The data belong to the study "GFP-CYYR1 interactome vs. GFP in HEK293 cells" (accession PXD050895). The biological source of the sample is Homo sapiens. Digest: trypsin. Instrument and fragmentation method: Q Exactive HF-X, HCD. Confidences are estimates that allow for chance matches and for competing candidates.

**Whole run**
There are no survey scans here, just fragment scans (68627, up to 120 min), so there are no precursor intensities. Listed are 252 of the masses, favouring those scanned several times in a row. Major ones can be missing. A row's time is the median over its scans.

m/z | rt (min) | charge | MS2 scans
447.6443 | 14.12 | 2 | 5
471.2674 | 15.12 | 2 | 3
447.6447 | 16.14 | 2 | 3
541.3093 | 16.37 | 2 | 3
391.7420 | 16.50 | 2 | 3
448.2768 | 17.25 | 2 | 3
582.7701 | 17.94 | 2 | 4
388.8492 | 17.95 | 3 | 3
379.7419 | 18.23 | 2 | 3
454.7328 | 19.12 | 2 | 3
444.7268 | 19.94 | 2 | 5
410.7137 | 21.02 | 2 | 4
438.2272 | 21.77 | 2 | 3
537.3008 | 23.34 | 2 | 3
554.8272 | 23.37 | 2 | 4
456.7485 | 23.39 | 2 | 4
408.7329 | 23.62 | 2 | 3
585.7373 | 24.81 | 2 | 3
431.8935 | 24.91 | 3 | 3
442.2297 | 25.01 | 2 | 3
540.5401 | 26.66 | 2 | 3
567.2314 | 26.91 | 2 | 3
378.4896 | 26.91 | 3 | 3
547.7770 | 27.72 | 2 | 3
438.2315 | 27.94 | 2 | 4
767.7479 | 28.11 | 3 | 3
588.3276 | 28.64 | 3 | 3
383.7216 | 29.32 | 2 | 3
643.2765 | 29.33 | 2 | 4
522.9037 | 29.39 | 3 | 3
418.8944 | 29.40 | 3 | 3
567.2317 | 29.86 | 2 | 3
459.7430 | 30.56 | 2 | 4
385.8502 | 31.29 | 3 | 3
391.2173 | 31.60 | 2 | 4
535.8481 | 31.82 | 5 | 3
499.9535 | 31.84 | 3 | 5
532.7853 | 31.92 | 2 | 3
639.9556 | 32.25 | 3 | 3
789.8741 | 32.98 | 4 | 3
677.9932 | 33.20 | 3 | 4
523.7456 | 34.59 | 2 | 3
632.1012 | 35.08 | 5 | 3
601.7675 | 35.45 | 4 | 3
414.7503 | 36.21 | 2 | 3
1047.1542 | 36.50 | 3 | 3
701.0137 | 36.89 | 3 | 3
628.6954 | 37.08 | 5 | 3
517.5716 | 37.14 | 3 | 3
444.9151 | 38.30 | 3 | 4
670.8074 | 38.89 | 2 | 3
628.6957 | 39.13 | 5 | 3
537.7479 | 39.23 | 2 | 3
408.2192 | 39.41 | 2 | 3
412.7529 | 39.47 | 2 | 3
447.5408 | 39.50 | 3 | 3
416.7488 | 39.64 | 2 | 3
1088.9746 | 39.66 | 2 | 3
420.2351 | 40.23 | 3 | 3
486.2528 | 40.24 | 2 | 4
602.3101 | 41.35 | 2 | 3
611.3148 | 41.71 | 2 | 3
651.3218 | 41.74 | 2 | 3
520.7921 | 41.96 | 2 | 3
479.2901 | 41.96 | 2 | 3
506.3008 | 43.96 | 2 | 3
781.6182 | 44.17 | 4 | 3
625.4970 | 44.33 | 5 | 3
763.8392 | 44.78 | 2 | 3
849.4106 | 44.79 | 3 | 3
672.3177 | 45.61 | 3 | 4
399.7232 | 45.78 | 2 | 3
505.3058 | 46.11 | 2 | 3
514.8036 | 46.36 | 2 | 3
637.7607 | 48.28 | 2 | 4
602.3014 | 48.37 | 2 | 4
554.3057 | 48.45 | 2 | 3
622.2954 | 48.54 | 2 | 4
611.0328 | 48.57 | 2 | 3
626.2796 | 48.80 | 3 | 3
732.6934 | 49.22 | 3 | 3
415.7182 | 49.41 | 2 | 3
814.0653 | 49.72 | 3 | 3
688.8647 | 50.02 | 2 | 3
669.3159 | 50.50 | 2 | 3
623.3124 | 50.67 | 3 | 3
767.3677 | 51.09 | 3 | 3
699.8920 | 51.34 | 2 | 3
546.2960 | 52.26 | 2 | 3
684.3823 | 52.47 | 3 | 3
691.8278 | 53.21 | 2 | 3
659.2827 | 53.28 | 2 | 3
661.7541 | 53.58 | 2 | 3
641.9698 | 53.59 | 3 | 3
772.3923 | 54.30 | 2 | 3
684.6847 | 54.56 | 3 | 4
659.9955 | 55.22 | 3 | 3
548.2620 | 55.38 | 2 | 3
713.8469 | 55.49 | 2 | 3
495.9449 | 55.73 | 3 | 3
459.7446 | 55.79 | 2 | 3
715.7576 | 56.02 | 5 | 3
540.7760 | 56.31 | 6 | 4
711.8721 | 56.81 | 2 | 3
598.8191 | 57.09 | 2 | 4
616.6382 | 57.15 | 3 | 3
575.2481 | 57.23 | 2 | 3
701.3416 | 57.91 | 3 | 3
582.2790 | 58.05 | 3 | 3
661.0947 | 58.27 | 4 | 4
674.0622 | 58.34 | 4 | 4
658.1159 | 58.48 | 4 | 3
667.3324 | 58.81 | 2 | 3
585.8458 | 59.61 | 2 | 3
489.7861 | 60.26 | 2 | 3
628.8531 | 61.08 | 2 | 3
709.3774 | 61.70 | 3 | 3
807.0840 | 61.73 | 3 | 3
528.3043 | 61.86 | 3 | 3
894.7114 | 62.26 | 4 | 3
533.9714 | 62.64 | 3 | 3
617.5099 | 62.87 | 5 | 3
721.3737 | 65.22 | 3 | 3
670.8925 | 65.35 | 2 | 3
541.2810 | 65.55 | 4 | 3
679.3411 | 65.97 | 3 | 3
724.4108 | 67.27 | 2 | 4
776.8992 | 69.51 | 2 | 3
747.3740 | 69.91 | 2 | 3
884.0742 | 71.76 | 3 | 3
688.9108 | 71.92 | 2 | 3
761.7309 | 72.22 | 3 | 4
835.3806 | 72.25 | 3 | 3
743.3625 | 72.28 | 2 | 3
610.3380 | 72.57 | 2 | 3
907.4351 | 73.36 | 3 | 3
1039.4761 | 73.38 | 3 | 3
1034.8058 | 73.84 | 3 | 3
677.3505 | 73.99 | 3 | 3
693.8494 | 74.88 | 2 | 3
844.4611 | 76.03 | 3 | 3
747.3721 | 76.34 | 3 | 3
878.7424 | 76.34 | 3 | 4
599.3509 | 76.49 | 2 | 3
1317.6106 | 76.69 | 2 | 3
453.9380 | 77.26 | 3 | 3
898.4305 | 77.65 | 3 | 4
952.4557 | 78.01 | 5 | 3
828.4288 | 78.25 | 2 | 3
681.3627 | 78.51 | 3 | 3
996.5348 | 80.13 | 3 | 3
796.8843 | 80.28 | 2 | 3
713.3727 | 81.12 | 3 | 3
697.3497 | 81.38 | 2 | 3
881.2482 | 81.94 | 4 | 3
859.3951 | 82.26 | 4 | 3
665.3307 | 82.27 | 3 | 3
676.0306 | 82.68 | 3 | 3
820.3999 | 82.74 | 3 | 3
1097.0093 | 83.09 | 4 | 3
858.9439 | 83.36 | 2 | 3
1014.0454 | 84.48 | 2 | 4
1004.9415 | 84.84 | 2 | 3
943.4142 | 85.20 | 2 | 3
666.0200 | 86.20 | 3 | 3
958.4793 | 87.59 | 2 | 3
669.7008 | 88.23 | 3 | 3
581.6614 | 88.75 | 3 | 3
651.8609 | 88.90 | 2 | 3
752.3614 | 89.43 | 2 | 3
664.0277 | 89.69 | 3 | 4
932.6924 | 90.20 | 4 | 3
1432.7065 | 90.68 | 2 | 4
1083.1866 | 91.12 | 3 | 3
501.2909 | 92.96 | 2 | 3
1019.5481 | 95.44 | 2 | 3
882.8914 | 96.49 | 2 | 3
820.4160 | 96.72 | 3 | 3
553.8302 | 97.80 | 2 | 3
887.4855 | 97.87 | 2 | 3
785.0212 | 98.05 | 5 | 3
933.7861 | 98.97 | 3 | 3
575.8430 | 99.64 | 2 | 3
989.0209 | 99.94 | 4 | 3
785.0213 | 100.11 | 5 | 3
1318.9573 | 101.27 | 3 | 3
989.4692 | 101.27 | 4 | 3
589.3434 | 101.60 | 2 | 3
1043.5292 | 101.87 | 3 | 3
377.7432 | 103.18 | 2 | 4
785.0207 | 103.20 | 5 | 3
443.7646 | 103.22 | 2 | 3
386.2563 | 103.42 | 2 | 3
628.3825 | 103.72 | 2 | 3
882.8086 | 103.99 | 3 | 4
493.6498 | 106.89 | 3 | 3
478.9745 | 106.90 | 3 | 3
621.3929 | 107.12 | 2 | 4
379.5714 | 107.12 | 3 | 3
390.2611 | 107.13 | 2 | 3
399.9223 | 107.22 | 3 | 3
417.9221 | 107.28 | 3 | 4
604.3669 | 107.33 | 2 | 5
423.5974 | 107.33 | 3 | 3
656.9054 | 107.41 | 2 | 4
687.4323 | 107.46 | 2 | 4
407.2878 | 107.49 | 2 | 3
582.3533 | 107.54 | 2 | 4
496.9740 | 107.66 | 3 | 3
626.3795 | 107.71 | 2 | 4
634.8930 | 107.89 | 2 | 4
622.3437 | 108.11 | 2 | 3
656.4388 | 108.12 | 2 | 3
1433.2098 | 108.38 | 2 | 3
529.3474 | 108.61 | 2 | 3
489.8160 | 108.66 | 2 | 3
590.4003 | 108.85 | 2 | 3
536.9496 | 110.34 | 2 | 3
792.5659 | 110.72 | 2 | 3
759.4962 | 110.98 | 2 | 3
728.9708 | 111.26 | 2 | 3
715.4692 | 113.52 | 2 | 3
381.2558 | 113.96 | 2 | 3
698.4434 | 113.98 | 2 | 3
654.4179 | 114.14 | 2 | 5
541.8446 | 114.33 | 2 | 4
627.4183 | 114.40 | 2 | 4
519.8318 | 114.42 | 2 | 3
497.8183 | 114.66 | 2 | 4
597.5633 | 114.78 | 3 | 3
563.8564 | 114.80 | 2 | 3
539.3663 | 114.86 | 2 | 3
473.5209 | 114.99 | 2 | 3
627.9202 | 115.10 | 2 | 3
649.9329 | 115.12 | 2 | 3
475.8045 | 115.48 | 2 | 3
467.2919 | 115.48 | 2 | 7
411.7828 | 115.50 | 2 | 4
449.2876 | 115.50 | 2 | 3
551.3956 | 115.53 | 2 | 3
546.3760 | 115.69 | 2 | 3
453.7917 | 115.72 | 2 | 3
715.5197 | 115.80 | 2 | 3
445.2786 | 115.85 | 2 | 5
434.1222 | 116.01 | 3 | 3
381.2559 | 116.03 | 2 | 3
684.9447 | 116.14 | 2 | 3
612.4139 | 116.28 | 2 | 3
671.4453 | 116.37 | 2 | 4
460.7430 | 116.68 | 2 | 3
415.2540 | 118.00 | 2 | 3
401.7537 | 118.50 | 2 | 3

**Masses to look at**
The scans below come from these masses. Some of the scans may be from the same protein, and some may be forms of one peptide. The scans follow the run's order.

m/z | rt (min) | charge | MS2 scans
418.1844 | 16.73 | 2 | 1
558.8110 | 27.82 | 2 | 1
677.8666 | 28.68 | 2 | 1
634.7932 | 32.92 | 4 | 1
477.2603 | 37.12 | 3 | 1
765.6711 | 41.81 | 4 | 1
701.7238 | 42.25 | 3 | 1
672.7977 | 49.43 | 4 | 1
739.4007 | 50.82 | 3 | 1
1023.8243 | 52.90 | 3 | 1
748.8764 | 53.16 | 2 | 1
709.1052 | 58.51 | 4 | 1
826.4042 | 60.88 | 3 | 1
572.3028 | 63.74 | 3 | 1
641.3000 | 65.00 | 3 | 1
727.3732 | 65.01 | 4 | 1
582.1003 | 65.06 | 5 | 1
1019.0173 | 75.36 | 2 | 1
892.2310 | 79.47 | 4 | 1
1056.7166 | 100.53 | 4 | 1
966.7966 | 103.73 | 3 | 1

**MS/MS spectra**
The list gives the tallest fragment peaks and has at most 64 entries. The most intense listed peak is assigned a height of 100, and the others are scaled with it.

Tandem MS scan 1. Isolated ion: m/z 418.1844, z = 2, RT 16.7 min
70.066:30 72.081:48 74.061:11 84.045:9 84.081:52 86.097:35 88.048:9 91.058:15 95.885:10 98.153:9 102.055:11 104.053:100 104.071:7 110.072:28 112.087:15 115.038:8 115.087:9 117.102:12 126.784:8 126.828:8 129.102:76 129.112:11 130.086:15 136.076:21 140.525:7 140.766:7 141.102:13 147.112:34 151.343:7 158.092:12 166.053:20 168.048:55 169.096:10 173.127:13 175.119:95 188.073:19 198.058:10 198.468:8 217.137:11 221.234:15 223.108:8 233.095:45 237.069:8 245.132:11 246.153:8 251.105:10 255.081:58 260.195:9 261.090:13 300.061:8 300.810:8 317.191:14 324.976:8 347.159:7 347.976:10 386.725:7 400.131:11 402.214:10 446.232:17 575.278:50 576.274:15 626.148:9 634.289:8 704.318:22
Possible identities:
1. MEEEAAR: 0.99
From: GRB10-interacting GYF protein 2 (GIGYF2, Q6Y7W6)
Ions assigned: 84.045 is imm. E-18, 102.055 is imm. E, 104.053 is imm. M, 112.087 is imm. R-17, 129.112 is imm. R, 158.092 is y1-17, 175.119 is y1, 233.095 is a2, 246.153 is y2, 261.090 is b2, 317.191 is y3, 446.232 is y4, 575.278 is y5, 704.318 is y6

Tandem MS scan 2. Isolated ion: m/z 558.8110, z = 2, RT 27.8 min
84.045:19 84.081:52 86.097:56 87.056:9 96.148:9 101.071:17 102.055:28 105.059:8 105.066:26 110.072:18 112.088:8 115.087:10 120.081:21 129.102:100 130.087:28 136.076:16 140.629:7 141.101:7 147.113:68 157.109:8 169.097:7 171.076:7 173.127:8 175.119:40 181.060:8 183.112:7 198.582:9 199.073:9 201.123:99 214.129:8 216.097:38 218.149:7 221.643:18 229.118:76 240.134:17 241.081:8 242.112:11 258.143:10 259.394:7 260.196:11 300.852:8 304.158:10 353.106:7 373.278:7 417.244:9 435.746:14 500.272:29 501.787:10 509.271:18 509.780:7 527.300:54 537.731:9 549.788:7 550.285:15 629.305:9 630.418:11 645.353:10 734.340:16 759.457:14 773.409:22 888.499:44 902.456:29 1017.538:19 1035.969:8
Possible identities:
1. VEEEEKLLK: 0.99
From: GRB10-interacting GYF protein 2 (GIGYF2, Q6Y7W6)
Ions assigned: 84.045 is imm. E-18, 84.081 is imm. K-17, 86.097 is imm. L/I, 102.055 is imm. E, 129.102 is y1-18, 130.087 is y1-17, 147.113 is y1, 201.123 is a2, 229.118 is b2, 260.196 is y2, 373.278 is y3, 435.746 is y7-18^2+, 500.272 is y8-18^2+, 509.271 is y8^2+, 630.418 is y5, 759.457 is y6, 888.499 is y7, 1017.538 is y8
Likely also present: SQEQEVLER (2+, m/z 559.28): 175.119 is y1, 216.097 is b2, 304.158 is y2, 417.244 is y3, 645.353 is y5, 773.409 is y6, 902.456 is y7

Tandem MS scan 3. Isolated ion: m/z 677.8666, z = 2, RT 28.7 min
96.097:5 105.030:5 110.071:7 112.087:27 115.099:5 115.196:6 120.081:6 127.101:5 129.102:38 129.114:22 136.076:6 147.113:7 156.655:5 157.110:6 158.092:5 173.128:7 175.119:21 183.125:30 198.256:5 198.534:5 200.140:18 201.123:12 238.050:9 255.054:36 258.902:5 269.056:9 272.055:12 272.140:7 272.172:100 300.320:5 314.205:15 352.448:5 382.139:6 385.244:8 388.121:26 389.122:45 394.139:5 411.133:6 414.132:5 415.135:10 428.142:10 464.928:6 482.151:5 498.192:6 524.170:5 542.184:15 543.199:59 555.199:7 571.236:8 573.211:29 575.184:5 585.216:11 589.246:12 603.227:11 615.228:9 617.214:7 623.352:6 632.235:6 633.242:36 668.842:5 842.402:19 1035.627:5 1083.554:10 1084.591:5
Possible identities:
1. SILAKPSSSPDPR: 0.65
2. another sequence or form: 0.35
From: Death-inducer obliterator 1 (DIDO1, Q9BTC0), if the peptide is right
Ions assigned: 112.087 is imm. R-17, 129.114 is imm. R, 157.110 is y1-18, 158.092 is y1-17, 173.128 is a2, 175.119 is y1, 201.123 is b2, 272.172 is y2, 314.205 is b3, 385.244 is b4, 571.236 is PSSSPD internal, 842.402 is y8

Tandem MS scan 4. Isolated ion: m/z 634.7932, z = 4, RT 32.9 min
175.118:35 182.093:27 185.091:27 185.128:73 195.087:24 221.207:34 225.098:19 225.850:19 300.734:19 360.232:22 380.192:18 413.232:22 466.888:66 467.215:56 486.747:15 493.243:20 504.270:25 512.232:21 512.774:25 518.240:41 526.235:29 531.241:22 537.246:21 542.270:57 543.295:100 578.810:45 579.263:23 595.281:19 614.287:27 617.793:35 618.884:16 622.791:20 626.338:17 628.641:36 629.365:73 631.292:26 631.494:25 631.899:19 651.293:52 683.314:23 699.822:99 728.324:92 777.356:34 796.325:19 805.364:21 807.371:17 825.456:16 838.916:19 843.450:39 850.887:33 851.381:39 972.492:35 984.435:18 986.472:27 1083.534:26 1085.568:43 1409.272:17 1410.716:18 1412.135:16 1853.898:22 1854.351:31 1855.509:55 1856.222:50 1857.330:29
Possible identities:
1. LEHSSFPEGPGPGSGDEANGPRGER: 0.90
From: Spectrin beta chain, non-erythrocytic 2 (SPTBN2, O15020)
Ions assigned: 175.118 is y1, 380.192 is b3, 466.888 is y14^3+, 493.243 is y9^2+, 518.240 is y16^3+, 537.246 is y17^3+, 579.263 is y11^2+, 622.791 is y12^2+, 651.293 is y13^2+, 683.314 is b6-18, 699.822 is y14^2+, 728.324 is y15^2+, 805.364 is y17^2+, 984.435 is b9

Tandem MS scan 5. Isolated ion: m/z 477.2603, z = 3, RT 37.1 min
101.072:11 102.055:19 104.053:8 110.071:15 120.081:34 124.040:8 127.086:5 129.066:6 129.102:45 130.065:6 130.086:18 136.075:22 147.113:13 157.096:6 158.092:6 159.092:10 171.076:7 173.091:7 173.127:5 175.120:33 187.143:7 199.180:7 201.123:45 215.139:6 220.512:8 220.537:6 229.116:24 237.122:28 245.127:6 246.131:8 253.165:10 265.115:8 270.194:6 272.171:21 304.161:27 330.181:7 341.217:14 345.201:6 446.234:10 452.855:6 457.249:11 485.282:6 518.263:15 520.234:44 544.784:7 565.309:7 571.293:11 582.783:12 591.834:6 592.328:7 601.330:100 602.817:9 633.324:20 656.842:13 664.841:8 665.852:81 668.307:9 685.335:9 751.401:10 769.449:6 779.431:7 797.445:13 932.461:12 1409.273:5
Possible identities:
1. VELRPTTLSEER: 0.99
From: Uncharacterized protein C15orf39 (C15orf39, Q6ZRI6)
Ions assigned: 102.055 is imm. E, 158.092 is y1-17, 175.120 is y1, 187.143 is TL-28 internal, 201.123 is a2, 215.139 is TL internal, 229.116 is b2, 270.194 is LR internal, 304.161 is y2, 520.234 is y4, 544.784 is y9^2+, 592.328 is y10-18^2+, 601.330 is y10^2+, 633.324 is y5, 656.842 is y11-18^2+, 665.852 is y11^2+, 769.449 is a7, 779.431 is b7-18, 797.445 is b7, 932.461 is y8

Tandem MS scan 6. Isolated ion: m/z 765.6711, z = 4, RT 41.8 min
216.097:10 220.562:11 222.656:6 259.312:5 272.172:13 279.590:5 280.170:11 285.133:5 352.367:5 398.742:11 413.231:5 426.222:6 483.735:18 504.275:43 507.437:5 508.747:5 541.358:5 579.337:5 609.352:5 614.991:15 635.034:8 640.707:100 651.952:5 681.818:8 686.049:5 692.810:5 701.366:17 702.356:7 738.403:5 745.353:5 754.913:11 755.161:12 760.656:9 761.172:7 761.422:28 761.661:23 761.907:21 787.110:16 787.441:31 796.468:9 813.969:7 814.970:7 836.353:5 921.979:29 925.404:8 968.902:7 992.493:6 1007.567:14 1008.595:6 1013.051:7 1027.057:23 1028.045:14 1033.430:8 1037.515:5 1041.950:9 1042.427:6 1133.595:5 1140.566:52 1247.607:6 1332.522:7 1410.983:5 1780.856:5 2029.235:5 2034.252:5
Possible identities:
1. TGTVARDPVQDHRPLAQPLPNPSAPLRR: 0.90
From: Katanin p80 WD40 repeat-containing subunit B1 (KATNB1, Q9BVA0)
Ions assigned: 222.656 is y3^2+, 398.742 is y7^2+, 504.275 is b10-18^2+, 541.358 is y4, 609.352 is y11^2+, 614.991 is b17^3+, 640.707 is y17^3+, 701.366 is b7, 761.172 is precursor-18^4+, 761.422 is precursor-17^4+, 787.110 is y21^3+, 787.441 is y21^3+ iso1, 796.468 is y7, 813.969 is y15^2+, 921.979 is b17^2+, 1007.567 is y9, 1027.057 is b19^2+, 1140.566 is b11

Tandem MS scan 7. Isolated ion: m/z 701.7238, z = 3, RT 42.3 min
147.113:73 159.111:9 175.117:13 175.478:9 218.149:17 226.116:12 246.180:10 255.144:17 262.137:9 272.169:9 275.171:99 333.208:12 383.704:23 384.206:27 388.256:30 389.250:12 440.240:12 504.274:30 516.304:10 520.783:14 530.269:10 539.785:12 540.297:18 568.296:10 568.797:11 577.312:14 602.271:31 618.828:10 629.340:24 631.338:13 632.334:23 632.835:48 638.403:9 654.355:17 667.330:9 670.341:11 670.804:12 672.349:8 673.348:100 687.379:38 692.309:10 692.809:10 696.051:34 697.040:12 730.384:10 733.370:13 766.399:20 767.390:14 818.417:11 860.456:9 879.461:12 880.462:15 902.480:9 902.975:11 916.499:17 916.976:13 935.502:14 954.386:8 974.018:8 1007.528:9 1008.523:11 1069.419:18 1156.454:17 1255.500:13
Possible identities:
1. RVQGAAFPGRQPAELGPVPR: 0.90
From: PIDD1 alternative open reading frame protein (PIDD1, C0HMD6)
Ions assigned: 175.117 is y1, 255.144 is y2-17, 272.169 is y2, 520.783 is b10^2+, 638.403 is y6, 687.379 is y13^2+, 696.051 is precursor-17^3+, 730.384 is b7, 733.370 is b14^2+, 818.417 is b16^2+, 860.456 is y17^2+, 916.499 is b18^2+, 974.018 is y19^2+

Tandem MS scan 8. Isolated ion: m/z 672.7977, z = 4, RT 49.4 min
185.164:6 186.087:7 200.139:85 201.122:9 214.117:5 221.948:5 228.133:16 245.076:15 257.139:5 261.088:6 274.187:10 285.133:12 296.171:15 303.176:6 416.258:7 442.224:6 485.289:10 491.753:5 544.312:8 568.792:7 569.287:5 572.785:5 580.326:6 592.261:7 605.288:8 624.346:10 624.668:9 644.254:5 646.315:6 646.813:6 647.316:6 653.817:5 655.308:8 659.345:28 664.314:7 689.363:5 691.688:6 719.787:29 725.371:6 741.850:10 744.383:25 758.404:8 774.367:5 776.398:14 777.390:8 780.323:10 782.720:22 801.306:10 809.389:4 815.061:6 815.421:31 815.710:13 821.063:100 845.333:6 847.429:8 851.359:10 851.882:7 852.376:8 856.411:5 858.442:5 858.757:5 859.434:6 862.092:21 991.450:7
Possible identities:
1. HFGAEYRDMESDYSGQGVDQLQR: 0.90
From: Thymidylate synthase (TYMS, P04818)
Ions assigned: 257.139 is a2, 285.133 is b2, 303.176 is y2, 416.258 is y3, 491.753 is y9-18^2+, 544.312 is y4, 644.254 is b17^3+, 659.345 is y5, 719.787 is b12^2+, 758.404 is y6, 801.306 is b13^2+, 815.421 is y7

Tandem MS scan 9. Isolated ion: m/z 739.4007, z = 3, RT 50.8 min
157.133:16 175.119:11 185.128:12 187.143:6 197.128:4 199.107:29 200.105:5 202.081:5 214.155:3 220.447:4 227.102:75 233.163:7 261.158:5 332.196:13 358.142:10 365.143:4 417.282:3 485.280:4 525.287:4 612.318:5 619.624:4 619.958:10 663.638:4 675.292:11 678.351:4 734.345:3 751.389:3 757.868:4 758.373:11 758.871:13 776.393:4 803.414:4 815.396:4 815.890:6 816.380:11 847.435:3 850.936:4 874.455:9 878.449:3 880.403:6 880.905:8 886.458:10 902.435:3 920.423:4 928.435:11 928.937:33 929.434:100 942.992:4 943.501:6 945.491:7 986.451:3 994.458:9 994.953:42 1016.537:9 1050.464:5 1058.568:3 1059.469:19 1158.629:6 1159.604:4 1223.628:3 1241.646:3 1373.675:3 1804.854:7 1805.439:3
Possible identities:
1. AIFLAAQKEADLAAQEEAAKK: 0.99
From: Large ribosomal subunit protein uL11m (MRPL11, Q9Y3B7)
Ions assigned: 157.133 is a2, 185.128 is b2, 332.196 is b3, 417.282 is y4, 678.351 is y13-18^2+, 751.389 is y14^2+, 803.414 is y7, 850.936 is y16^2+, 874.455 is y8, 886.458 is y17^2+, 942.992 is y18^2+, 943.501 is y18^2+ iso1, 945.491 is y9, 1016.537 is y19^2+, 1058.568 is y10, 1158.629 is b11, 1373.675 is y13

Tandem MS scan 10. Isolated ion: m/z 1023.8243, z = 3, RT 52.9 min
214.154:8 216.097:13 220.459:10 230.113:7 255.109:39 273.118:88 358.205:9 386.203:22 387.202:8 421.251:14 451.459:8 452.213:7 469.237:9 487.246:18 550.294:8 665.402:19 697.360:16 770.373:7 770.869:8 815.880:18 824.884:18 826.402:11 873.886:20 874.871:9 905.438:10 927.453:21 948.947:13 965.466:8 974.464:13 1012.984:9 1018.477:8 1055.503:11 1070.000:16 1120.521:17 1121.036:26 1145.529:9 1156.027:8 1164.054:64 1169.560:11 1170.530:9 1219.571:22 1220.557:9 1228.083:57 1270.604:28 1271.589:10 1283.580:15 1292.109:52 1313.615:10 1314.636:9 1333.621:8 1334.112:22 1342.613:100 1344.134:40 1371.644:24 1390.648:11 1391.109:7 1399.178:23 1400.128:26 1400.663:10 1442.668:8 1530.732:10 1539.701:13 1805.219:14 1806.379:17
Possible identities:
1. GSQITQQSTNQSRNPATTNQTEFERVF: 0.99
From: Cyclin-dependent kinase 9 (CDK9, P50750)
Ions assigned: 216.097 is SQ internal, 230.113 is TQ internal, 255.109 is b3-18, 273.118 is b3, 358.205 is a4, 386.203 is b4, 421.251 is y3, 469.237 is b5-18, 487.246 is b5, 550.294 is y4, 697.360 is y5, 770.373 is y13^2+, 770.869 is y13^2+ iso1, 826.402 is y6, 905.438 is y15^2+, 927.453 is y7, 948.947 is y16^2+, 1012.984 is y17^2+, 1055.503 is y8, 1070.000 is y18^2+, 1120.521 is y19^2+, 1164.054 is y20^2+, 1169.560 is y9, 1219.571 is y21-17^2+, 1228.083 is y21^2+, 1270.604 is y10, 1283.580 is y22-17^2+, 1292.109 is y22^2+, 1333.621 is y23-18^2+, 1334.112 is y23-17^2+, 1342.613 is y23^2+, 1371.644 is y11, 1390.648 is y24-17^2+, 1399.178 is y24^2+, 1442.668 is y12, 1530.732 is b14

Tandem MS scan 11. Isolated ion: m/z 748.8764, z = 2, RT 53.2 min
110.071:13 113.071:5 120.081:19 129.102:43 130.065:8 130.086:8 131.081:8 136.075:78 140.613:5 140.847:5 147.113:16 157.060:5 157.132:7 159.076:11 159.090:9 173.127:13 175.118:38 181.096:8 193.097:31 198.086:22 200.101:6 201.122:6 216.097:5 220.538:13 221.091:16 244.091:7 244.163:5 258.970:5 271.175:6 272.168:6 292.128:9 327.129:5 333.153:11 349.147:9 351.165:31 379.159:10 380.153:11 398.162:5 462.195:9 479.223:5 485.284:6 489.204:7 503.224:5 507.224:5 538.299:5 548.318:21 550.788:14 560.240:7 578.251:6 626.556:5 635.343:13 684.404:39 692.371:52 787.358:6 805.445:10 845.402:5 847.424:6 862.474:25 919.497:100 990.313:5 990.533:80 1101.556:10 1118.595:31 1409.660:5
Possible identities:
1. GTGYQAGGLGSPYLR: 0.99
From: Uncharacterized protein C15orf39 (C15orf39, Q6ZRI6)
Ions assigned: 131.081 is a2, 136.075 is imm. Y, 159.076 is b2, 175.118 is y1, 193.097 is GY-28 internal, 198.086 is b3-18, 200.101 is QA internal, 216.097 is b3, 221.091 is GY internal, 271.175 is y2-17, 292.128 is YQ internal, 349.147 is GYQ internal, 351.165 is a4, 379.159 is b4, 479.223 is a5, 489.204 is b5-18, 507.224 is b5, 548.318 is y4, 550.788 is y11-18^2+, 560.240 is b6-18, 578.251 is b6, 635.343 is y5, 692.371 is y6, 805.445 is y7, 862.474 is y8, 919.497 is y9, 990.533 is y10, 1101.556 is y11-17, 1118.595 is y11

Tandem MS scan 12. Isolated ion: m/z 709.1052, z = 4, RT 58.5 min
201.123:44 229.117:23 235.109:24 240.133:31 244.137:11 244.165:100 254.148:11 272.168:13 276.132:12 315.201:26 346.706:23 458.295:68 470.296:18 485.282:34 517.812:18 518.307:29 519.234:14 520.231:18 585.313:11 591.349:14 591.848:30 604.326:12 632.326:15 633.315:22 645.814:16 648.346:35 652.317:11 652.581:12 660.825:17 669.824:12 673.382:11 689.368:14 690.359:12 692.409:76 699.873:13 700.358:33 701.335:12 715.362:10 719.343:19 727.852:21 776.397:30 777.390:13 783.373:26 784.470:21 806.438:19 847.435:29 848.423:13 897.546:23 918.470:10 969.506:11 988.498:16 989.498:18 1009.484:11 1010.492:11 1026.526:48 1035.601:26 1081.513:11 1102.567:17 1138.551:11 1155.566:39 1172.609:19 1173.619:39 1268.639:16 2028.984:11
Possible identities:
1. VEKIDDFKAEDFQIEGYNPHPTIK: 0.99
From: Thymidylate synthase (TYMS, P04818)
Ions assigned: 201.123 is a2, 229.117 is b2, 346.706 is y6^2+, 458.295 is y4, 470.296 is b4, 585.313 is b5, 645.814 is b11^2+, 690.359 is y12-17^2+, 692.409 is y6, 700.358 is b6, 719.343 is b12^2+, 783.373 is b13^2+, 806.438 is y7, 847.435 is b7, 969.506 is y8, 1009.484 is y9-17, 1010.492 is y9-17 iso1, 1026.526 is y9, 1138.551 is y10-17, 1155.566 is y10, 1268.639 is y11

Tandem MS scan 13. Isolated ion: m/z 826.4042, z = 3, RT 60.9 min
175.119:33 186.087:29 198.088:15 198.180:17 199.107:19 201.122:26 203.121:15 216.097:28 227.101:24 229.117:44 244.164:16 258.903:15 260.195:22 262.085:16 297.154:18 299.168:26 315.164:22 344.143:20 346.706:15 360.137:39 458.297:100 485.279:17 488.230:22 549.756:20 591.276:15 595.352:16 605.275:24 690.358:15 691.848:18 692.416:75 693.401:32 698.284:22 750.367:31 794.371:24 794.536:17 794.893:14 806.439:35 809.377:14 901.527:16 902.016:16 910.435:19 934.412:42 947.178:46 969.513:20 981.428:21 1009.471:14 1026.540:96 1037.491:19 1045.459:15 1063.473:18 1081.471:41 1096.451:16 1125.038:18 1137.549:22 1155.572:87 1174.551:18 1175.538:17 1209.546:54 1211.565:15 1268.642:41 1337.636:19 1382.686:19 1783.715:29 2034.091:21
Compared with scan 12, this peptide measures about 356.20 Da lighter. Recurring here: scan 12's y4, y6, y6^2+, y7, y8, y9, y10 and y11. Shifted by that mass, divided by the ion's charge: that scan's b5 to 229.117 (b2 here), b13^2+ to 605.275 (b10^2+ here).
Possible identities:
1. IDDFKAEDFQIEGYNPHPTIK: 0.99
From: Thymidylate synthase (TYMS, P04818)
Ions assigned: 199.107 is PT internal, 201.122 is a2, 229.117 is b2, 260.195 is y2, 344.143 is b3, 346.706 is y6^2+, 458.297 is y4, 595.352 is y5, 605.275 is b10^2+, 690.358 is b6, 692.416 is y6, 750.367 is y19^3+, 806.439 is y7, 934.412 is b8, 969.513 is y8, 1026.540 is y9, 1063.473 is b9-18, 1081.471 is b9, 1125.038 is y19^2+, 1137.549 is y10-18, 1155.572 is y10, 1209.546 is b10, 1268.642 is y11

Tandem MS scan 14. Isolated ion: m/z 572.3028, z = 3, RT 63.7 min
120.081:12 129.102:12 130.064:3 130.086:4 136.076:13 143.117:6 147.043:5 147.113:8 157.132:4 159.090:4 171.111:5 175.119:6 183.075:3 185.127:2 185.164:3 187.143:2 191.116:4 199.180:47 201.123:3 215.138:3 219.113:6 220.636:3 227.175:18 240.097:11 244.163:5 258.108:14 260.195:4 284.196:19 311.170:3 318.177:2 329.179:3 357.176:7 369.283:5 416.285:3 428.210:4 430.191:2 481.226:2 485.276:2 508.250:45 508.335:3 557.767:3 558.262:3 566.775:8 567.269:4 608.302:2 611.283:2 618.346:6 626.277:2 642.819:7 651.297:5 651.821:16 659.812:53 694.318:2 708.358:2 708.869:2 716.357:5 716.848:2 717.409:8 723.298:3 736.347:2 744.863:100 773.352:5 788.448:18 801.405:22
Possible identities:
1. LLGLPYREPAERDW: 0.90
From: DNA polymerase lambda (POLL, Q9UGP5)
Ions assigned: 136.076 is imm. Y, 143.117 is LG-28 internal, 159.090 is imm. W, 171.111 is LG internal, 199.180 is a2, 227.175 is b2, 284.196 is b3, 611.283 is y9^2+, 651.297 is y10-17^2+, 659.812 is y10^2+, 716.357 is y11^2+, 736.347 is y12-17^2+, 744.863 is y12^2+, 773.352 is y6, 801.405 is y13^2+

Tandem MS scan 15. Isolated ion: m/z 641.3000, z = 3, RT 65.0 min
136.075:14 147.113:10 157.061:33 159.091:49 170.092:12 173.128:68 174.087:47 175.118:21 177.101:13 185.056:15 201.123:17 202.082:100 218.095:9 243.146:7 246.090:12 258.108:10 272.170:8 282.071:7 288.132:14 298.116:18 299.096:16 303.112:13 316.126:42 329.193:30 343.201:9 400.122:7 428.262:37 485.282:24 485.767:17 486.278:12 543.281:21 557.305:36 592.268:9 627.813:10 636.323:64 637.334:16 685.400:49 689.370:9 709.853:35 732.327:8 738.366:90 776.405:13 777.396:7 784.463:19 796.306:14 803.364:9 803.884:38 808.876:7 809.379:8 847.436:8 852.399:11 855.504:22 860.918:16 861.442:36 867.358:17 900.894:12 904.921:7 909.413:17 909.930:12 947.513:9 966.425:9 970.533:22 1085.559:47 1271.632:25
Possible identities:
1. NSNMGFWDDAVKEVGPR: 0.99
From: GRB10-interacting GYF protein 2 (GIGYF2, Q6Y7W6)
Ions assigned: 159.091 is imm. W, 174.087 is a2, 175.118 is y1, 185.056 is b2-17, 202.082 is b2, 218.095 is NM-28 internal, 246.090 is NM internal, 272.170 is y2, 288.132 is a3, 298.116 is b3-18, 299.096 is b3-17, 303.112 is NMG internal, 316.126 is b3, 329.193 is y3, 343.201 is y6^2+, 428.262 is y4, 485.767 is y9^2+, 543.281 is y10^2+, 557.305 is y5, 627.813 is y11-17^2+, 636.323 is y11^2+, 685.400 is y6, 709.853 is y12^2+, 738.366 is y13^2+, 784.463 is y7, 803.884 is y14^2+, 852.399 is y15-17^2+, 855.504 is y8, 860.918 is y15^2+, 970.533 is y9, 1085.559 is y10, 1271.632 is y11

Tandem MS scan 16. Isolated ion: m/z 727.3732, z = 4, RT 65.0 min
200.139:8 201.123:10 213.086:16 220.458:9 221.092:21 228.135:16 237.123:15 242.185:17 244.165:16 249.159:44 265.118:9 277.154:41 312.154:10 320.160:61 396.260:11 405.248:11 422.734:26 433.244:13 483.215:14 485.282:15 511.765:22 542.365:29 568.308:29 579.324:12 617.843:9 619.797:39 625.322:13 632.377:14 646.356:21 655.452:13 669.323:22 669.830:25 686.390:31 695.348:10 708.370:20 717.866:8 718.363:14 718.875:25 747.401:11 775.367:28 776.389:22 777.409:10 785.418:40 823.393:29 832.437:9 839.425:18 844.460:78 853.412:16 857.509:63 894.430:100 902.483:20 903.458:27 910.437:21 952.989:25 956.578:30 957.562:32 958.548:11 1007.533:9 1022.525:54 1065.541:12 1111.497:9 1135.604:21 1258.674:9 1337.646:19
Possible identities:
1. SVEHAKPTAAMDVPDVGNMVSDLPGLKK: 0.90
From: Uncharacterized protein C15orf39 (C15orf39, Q6ZRI6)
Ions assigned: 312.154 is DVP internal, 396.260 is PGLK internal, 542.365 is y5, 619.797 is b12^2+, 655.452 is y6, 669.323 is b13^2+, 669.830 is b13^2+ iso1, 717.866 is b14^2+, 718.363 is b14^2+ iso1, 775.367 is b15^2+, 785.418 is y15^2+, 832.437 is b8-18, 853.412 is b17^2+, 857.509 is y8, 903.458 is b9-18, 910.437 is b18^2+, 956.578 is y9, 1258.674 is y12, 1337.646 is b13

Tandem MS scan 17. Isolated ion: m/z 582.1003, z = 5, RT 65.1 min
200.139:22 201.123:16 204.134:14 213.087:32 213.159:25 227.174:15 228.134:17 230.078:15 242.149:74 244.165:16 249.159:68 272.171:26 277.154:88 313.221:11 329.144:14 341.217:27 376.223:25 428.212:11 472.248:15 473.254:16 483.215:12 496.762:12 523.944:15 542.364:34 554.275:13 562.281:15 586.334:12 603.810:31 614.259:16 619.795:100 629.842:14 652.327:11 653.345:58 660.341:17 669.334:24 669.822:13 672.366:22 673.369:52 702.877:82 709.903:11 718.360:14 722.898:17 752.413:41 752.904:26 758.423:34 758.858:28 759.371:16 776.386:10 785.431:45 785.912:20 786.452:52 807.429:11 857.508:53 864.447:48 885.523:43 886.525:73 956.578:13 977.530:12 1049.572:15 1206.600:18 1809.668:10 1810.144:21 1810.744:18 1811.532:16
Same neutral mass as scan 16, at another charge and at about the same time. The peaks in common include scan 16's b12^2+, b13^2+, y5, y8 and y9.
Possible identities:
1. SVEHAKPTAAMDVPDVGNMVSDLPGLKK: 0.90
From: Uncharacterized protein C15orf39 (C15orf39, Q6ZRI6)
Ions assigned: 483.215 is PDVGN internal, 496.762 is b10^2+, 523.944 is y15^3+, 542.364 is y5, 562.281 is b11^2+, 614.259 is PDVGNM internal, 619.795 is b12^2+, 629.842 is y12^2+, 669.334 is b13^2+, 857.508 is y8, 864.447 is y25^3+, 956.578 is y9

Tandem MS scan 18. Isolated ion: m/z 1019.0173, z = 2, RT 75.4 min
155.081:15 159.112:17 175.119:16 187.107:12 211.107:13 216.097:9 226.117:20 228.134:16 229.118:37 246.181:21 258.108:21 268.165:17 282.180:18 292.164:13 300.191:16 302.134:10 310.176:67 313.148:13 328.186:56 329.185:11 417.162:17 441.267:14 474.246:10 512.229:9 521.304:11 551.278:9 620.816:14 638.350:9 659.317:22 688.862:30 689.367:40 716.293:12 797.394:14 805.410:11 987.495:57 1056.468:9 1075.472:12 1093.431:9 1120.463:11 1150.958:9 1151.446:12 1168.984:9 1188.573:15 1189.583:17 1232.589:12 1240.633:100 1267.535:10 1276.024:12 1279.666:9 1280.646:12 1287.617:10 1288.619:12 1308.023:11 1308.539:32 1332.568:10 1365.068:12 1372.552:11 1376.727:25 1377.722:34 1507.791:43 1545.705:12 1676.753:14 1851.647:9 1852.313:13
Possible identities:
1. IDTEAPGLPGVPVTTDAMPR: 0.90
From: Uncharacterized protein C15orf39 (C15orf39, Q6ZRI6)
Ions assigned: 175.119 is y1, 211.107 is b2-18, 226.117 is APG internal, 229.118 is b2, 268.165 is PGL internal, 302.134 is TEA internal, 417.162 is DTEA internal, 474.246 is y4, 512.229 is b5-18, 521.304 is PGLPGV internal, 620.816 is y12^2+, 797.394 is b8, 987.495 is y9, 1240.633 is y12, 1507.791 is y15
Likely also present: VSGDYGHPVYIVQEMPPQSPANIYYKV (3+, m/z 1017.83): 187.107 is b2, 246.181 is y2, 716.293 is b7, 1188.573 is b11, 1279.666 is y11, 1376.727 is y12

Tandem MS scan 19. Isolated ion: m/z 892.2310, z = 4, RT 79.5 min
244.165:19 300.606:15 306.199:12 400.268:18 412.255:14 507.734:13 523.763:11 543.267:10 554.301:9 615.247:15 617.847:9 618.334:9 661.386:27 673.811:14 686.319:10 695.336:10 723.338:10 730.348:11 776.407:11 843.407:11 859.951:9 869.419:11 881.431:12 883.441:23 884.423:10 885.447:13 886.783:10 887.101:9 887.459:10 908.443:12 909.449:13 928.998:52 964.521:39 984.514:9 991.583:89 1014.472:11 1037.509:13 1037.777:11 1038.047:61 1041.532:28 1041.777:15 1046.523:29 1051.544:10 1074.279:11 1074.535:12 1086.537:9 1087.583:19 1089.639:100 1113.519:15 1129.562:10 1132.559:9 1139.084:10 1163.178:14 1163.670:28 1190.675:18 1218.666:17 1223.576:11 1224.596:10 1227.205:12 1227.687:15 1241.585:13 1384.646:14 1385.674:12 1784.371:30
Possible identities:
1. EAAKPSPAM[Oxidation]DVQFPVPNLEVLPRPPVVASTPAPK: 0.60
2. another sequence or form: 0.40
From: Katanin p80 WD40 repeat-containing subunit B1 (KATNB1, Q9BVA0), if the peptide is right
Ions assigned: 244.165 is y2, 412.255 is y4, 507.734 is b10^2+, 615.247 is PSPAM[Oxidation]D internal, 661.386 is y19^3+, 686.319 is b13-17^2+, 881.431 is b9-18, 991.583 is y19^2+, 1014.472 is b10, 1089.639 is y21^2+, 1113.519 is b11, 1163.178 is y22^2+, 1163.670 is y22^2+ iso1, 1218.666 is y23-17^2+, 1223.576 is b12-18, 1227.205 is y23^2+, 1241.585 is b12

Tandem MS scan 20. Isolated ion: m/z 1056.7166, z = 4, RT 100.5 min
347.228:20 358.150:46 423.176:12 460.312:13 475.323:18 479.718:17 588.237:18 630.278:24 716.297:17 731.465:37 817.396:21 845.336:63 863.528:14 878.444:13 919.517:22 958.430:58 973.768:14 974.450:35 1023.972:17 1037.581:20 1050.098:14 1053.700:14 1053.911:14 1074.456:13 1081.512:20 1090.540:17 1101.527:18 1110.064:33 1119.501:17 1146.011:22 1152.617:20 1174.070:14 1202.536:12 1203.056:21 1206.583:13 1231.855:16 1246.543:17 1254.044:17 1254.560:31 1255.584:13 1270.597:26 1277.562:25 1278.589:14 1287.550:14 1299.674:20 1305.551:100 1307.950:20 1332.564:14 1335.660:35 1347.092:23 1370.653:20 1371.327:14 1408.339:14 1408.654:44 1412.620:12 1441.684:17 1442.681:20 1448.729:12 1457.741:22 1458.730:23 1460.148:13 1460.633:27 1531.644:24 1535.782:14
Possible identities:
1. SGSGSIDDDRDSLPEWCLEDAEEEMGTFDSSGAFLSLKK: 0.90
From: GRB10-interacting GYF protein 2 (GIGYF2, Q6Y7W6)
Ions assigned: 475.323 is y4, 588.237 is b12-17^2+, 863.528 is y8, 973.768 is y26^3+, 1023.972 is y19^2+, 1037.581 is y10, 1081.512 is y20^2+, 1146.011 is y21^2+, 1152.617 is y11, 1202.536 is y22^2+, 1254.044 is y23^2+, 1287.550 is b13-18, 1299.674 is y12, 1305.551 is b13, 1347.092 is y24^2+, 1457.741 is y14, 1460.148 is y26^2+, 1531.644 is b15

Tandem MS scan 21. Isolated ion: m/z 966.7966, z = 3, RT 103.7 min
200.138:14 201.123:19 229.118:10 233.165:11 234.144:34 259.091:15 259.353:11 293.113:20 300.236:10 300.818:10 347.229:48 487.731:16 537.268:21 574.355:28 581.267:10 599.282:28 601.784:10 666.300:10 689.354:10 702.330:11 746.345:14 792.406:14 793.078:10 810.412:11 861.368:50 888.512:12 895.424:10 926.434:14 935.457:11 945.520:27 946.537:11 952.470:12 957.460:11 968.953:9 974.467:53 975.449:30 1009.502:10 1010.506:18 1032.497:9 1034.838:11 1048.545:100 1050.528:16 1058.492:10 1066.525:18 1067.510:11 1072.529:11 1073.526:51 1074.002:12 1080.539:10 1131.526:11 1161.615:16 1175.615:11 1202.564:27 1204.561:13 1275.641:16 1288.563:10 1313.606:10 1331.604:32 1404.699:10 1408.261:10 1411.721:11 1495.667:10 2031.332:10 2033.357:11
Possible identities:
1. HSSSTVFDLVEEYENICGSQVNILSK: 0.99
From: Nuclear pore complex protein Nup107 (NUP107, P57740)
Ions assigned: 201.123 is TV internal, 229.118 is DL internal, 234.144 is y2, 259.091 is EE internal, 293.113 is EY internal, 347.229 is y3, 487.731 is b9^2+, 537.268 is b10^2+, 574.355 is y5, 581.267 is b6-18, 599.282 is b6, 601.784 is b11^2+, 666.300 is b12^2+, 746.345 is b7, 861.368 is b8, 888.512 is y8, 945.520 is y9, 974.467 is b9, 1010.506 is y18-18^2+, 1048.545 is y10, 1073.526 is b10, 1161.615 is y11, 1202.564 is b11, 1313.606 is b12-18, 1331.604 is b12, 1404.699 is y13

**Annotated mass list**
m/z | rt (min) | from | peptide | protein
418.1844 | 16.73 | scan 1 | MEEEAAR | GIGYF2
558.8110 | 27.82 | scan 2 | VEEEEKLLK | GIGYF2
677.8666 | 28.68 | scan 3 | SILAKPSSSPDPR (uncertain) | DIDO1, if the peptide is right
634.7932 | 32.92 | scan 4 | LEHSSFPEGPGPGSGDEANGPRGER | SPTBN2
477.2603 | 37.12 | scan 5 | VELRPTTLSEER | C15orf39
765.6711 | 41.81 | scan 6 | TGTVARDPVQDHRPLAQPLPNPSAPLRR | KATNB1
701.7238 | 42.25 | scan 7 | RVQGAAFPGRQPAELGPVPR | PIDD1
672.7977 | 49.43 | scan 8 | HFGAEYRDMESDYSGQGVDQLQR | TYMS
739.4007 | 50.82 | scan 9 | AIFLAAQKEADLAAQEEAAKK | MRPL11
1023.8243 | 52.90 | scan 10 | GSQITQQSTNQSRNPATTNQTEFERVF | CDK9
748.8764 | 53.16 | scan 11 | GTGYQAGGLGSPYLR | C15orf39
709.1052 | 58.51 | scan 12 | VEKIDDFKAEDFQIEGYNPHPTIK | TYMS
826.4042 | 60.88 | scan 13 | IDDFKAEDFQIEGYNPHPTIK | TYMS
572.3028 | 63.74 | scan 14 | LLGLPYREPAERDW | POLL
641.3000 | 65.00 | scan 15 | NSNMGFWDDAVKEVGPR | GIGYF2
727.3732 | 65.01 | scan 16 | SVEHAKPTAAMDVPDVGNMVSDLPGLKK | C15orf39
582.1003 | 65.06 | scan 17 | SVEHAKPTAAMDVPDVGNMVSDLPGLKK | C15orf39
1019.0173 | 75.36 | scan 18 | IDTEAPGLPGVPVTTDAMPR | C15orf39
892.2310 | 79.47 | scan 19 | EAAKPSPAM[Oxidation]DVQFPVPNLEVLPRPPVVASTPAPK (uncertain) | KATNB1, if the peptide is right
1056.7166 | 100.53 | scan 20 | SGSGSIDDDRDSLPEWCLEDAEEEMGTFDSSGAFLSLKK | GIGYF2
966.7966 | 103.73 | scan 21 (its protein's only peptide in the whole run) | HSSSTVFDLVEEYENICGSQVNILSK | NUP107 (rests on one peptide)

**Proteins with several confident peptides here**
- Scans 1, 2, 15 and 20: 4 peptides of GRB10-interacting GYF protein 2 (GIGYF2, Q6Y7W6). These scans cover residues 273-311, 868-874, 1073-1089 and 1115-1123 of its 1299 residues.
- Scans 5, 11, 16, 17 and 18: 4 peptides of Uncharacterized protein C15orf39 (C15orf39, Q6ZRI6). These scans cover residues 312-326, 593-640 and 871-882 of its 1047 residues.
- Scans 8, 12 and 13: 3 peptides of Thymidylate synthase (TYMS, P04818). These scans cover residues 141-163 and 285-308 of its 313 residues.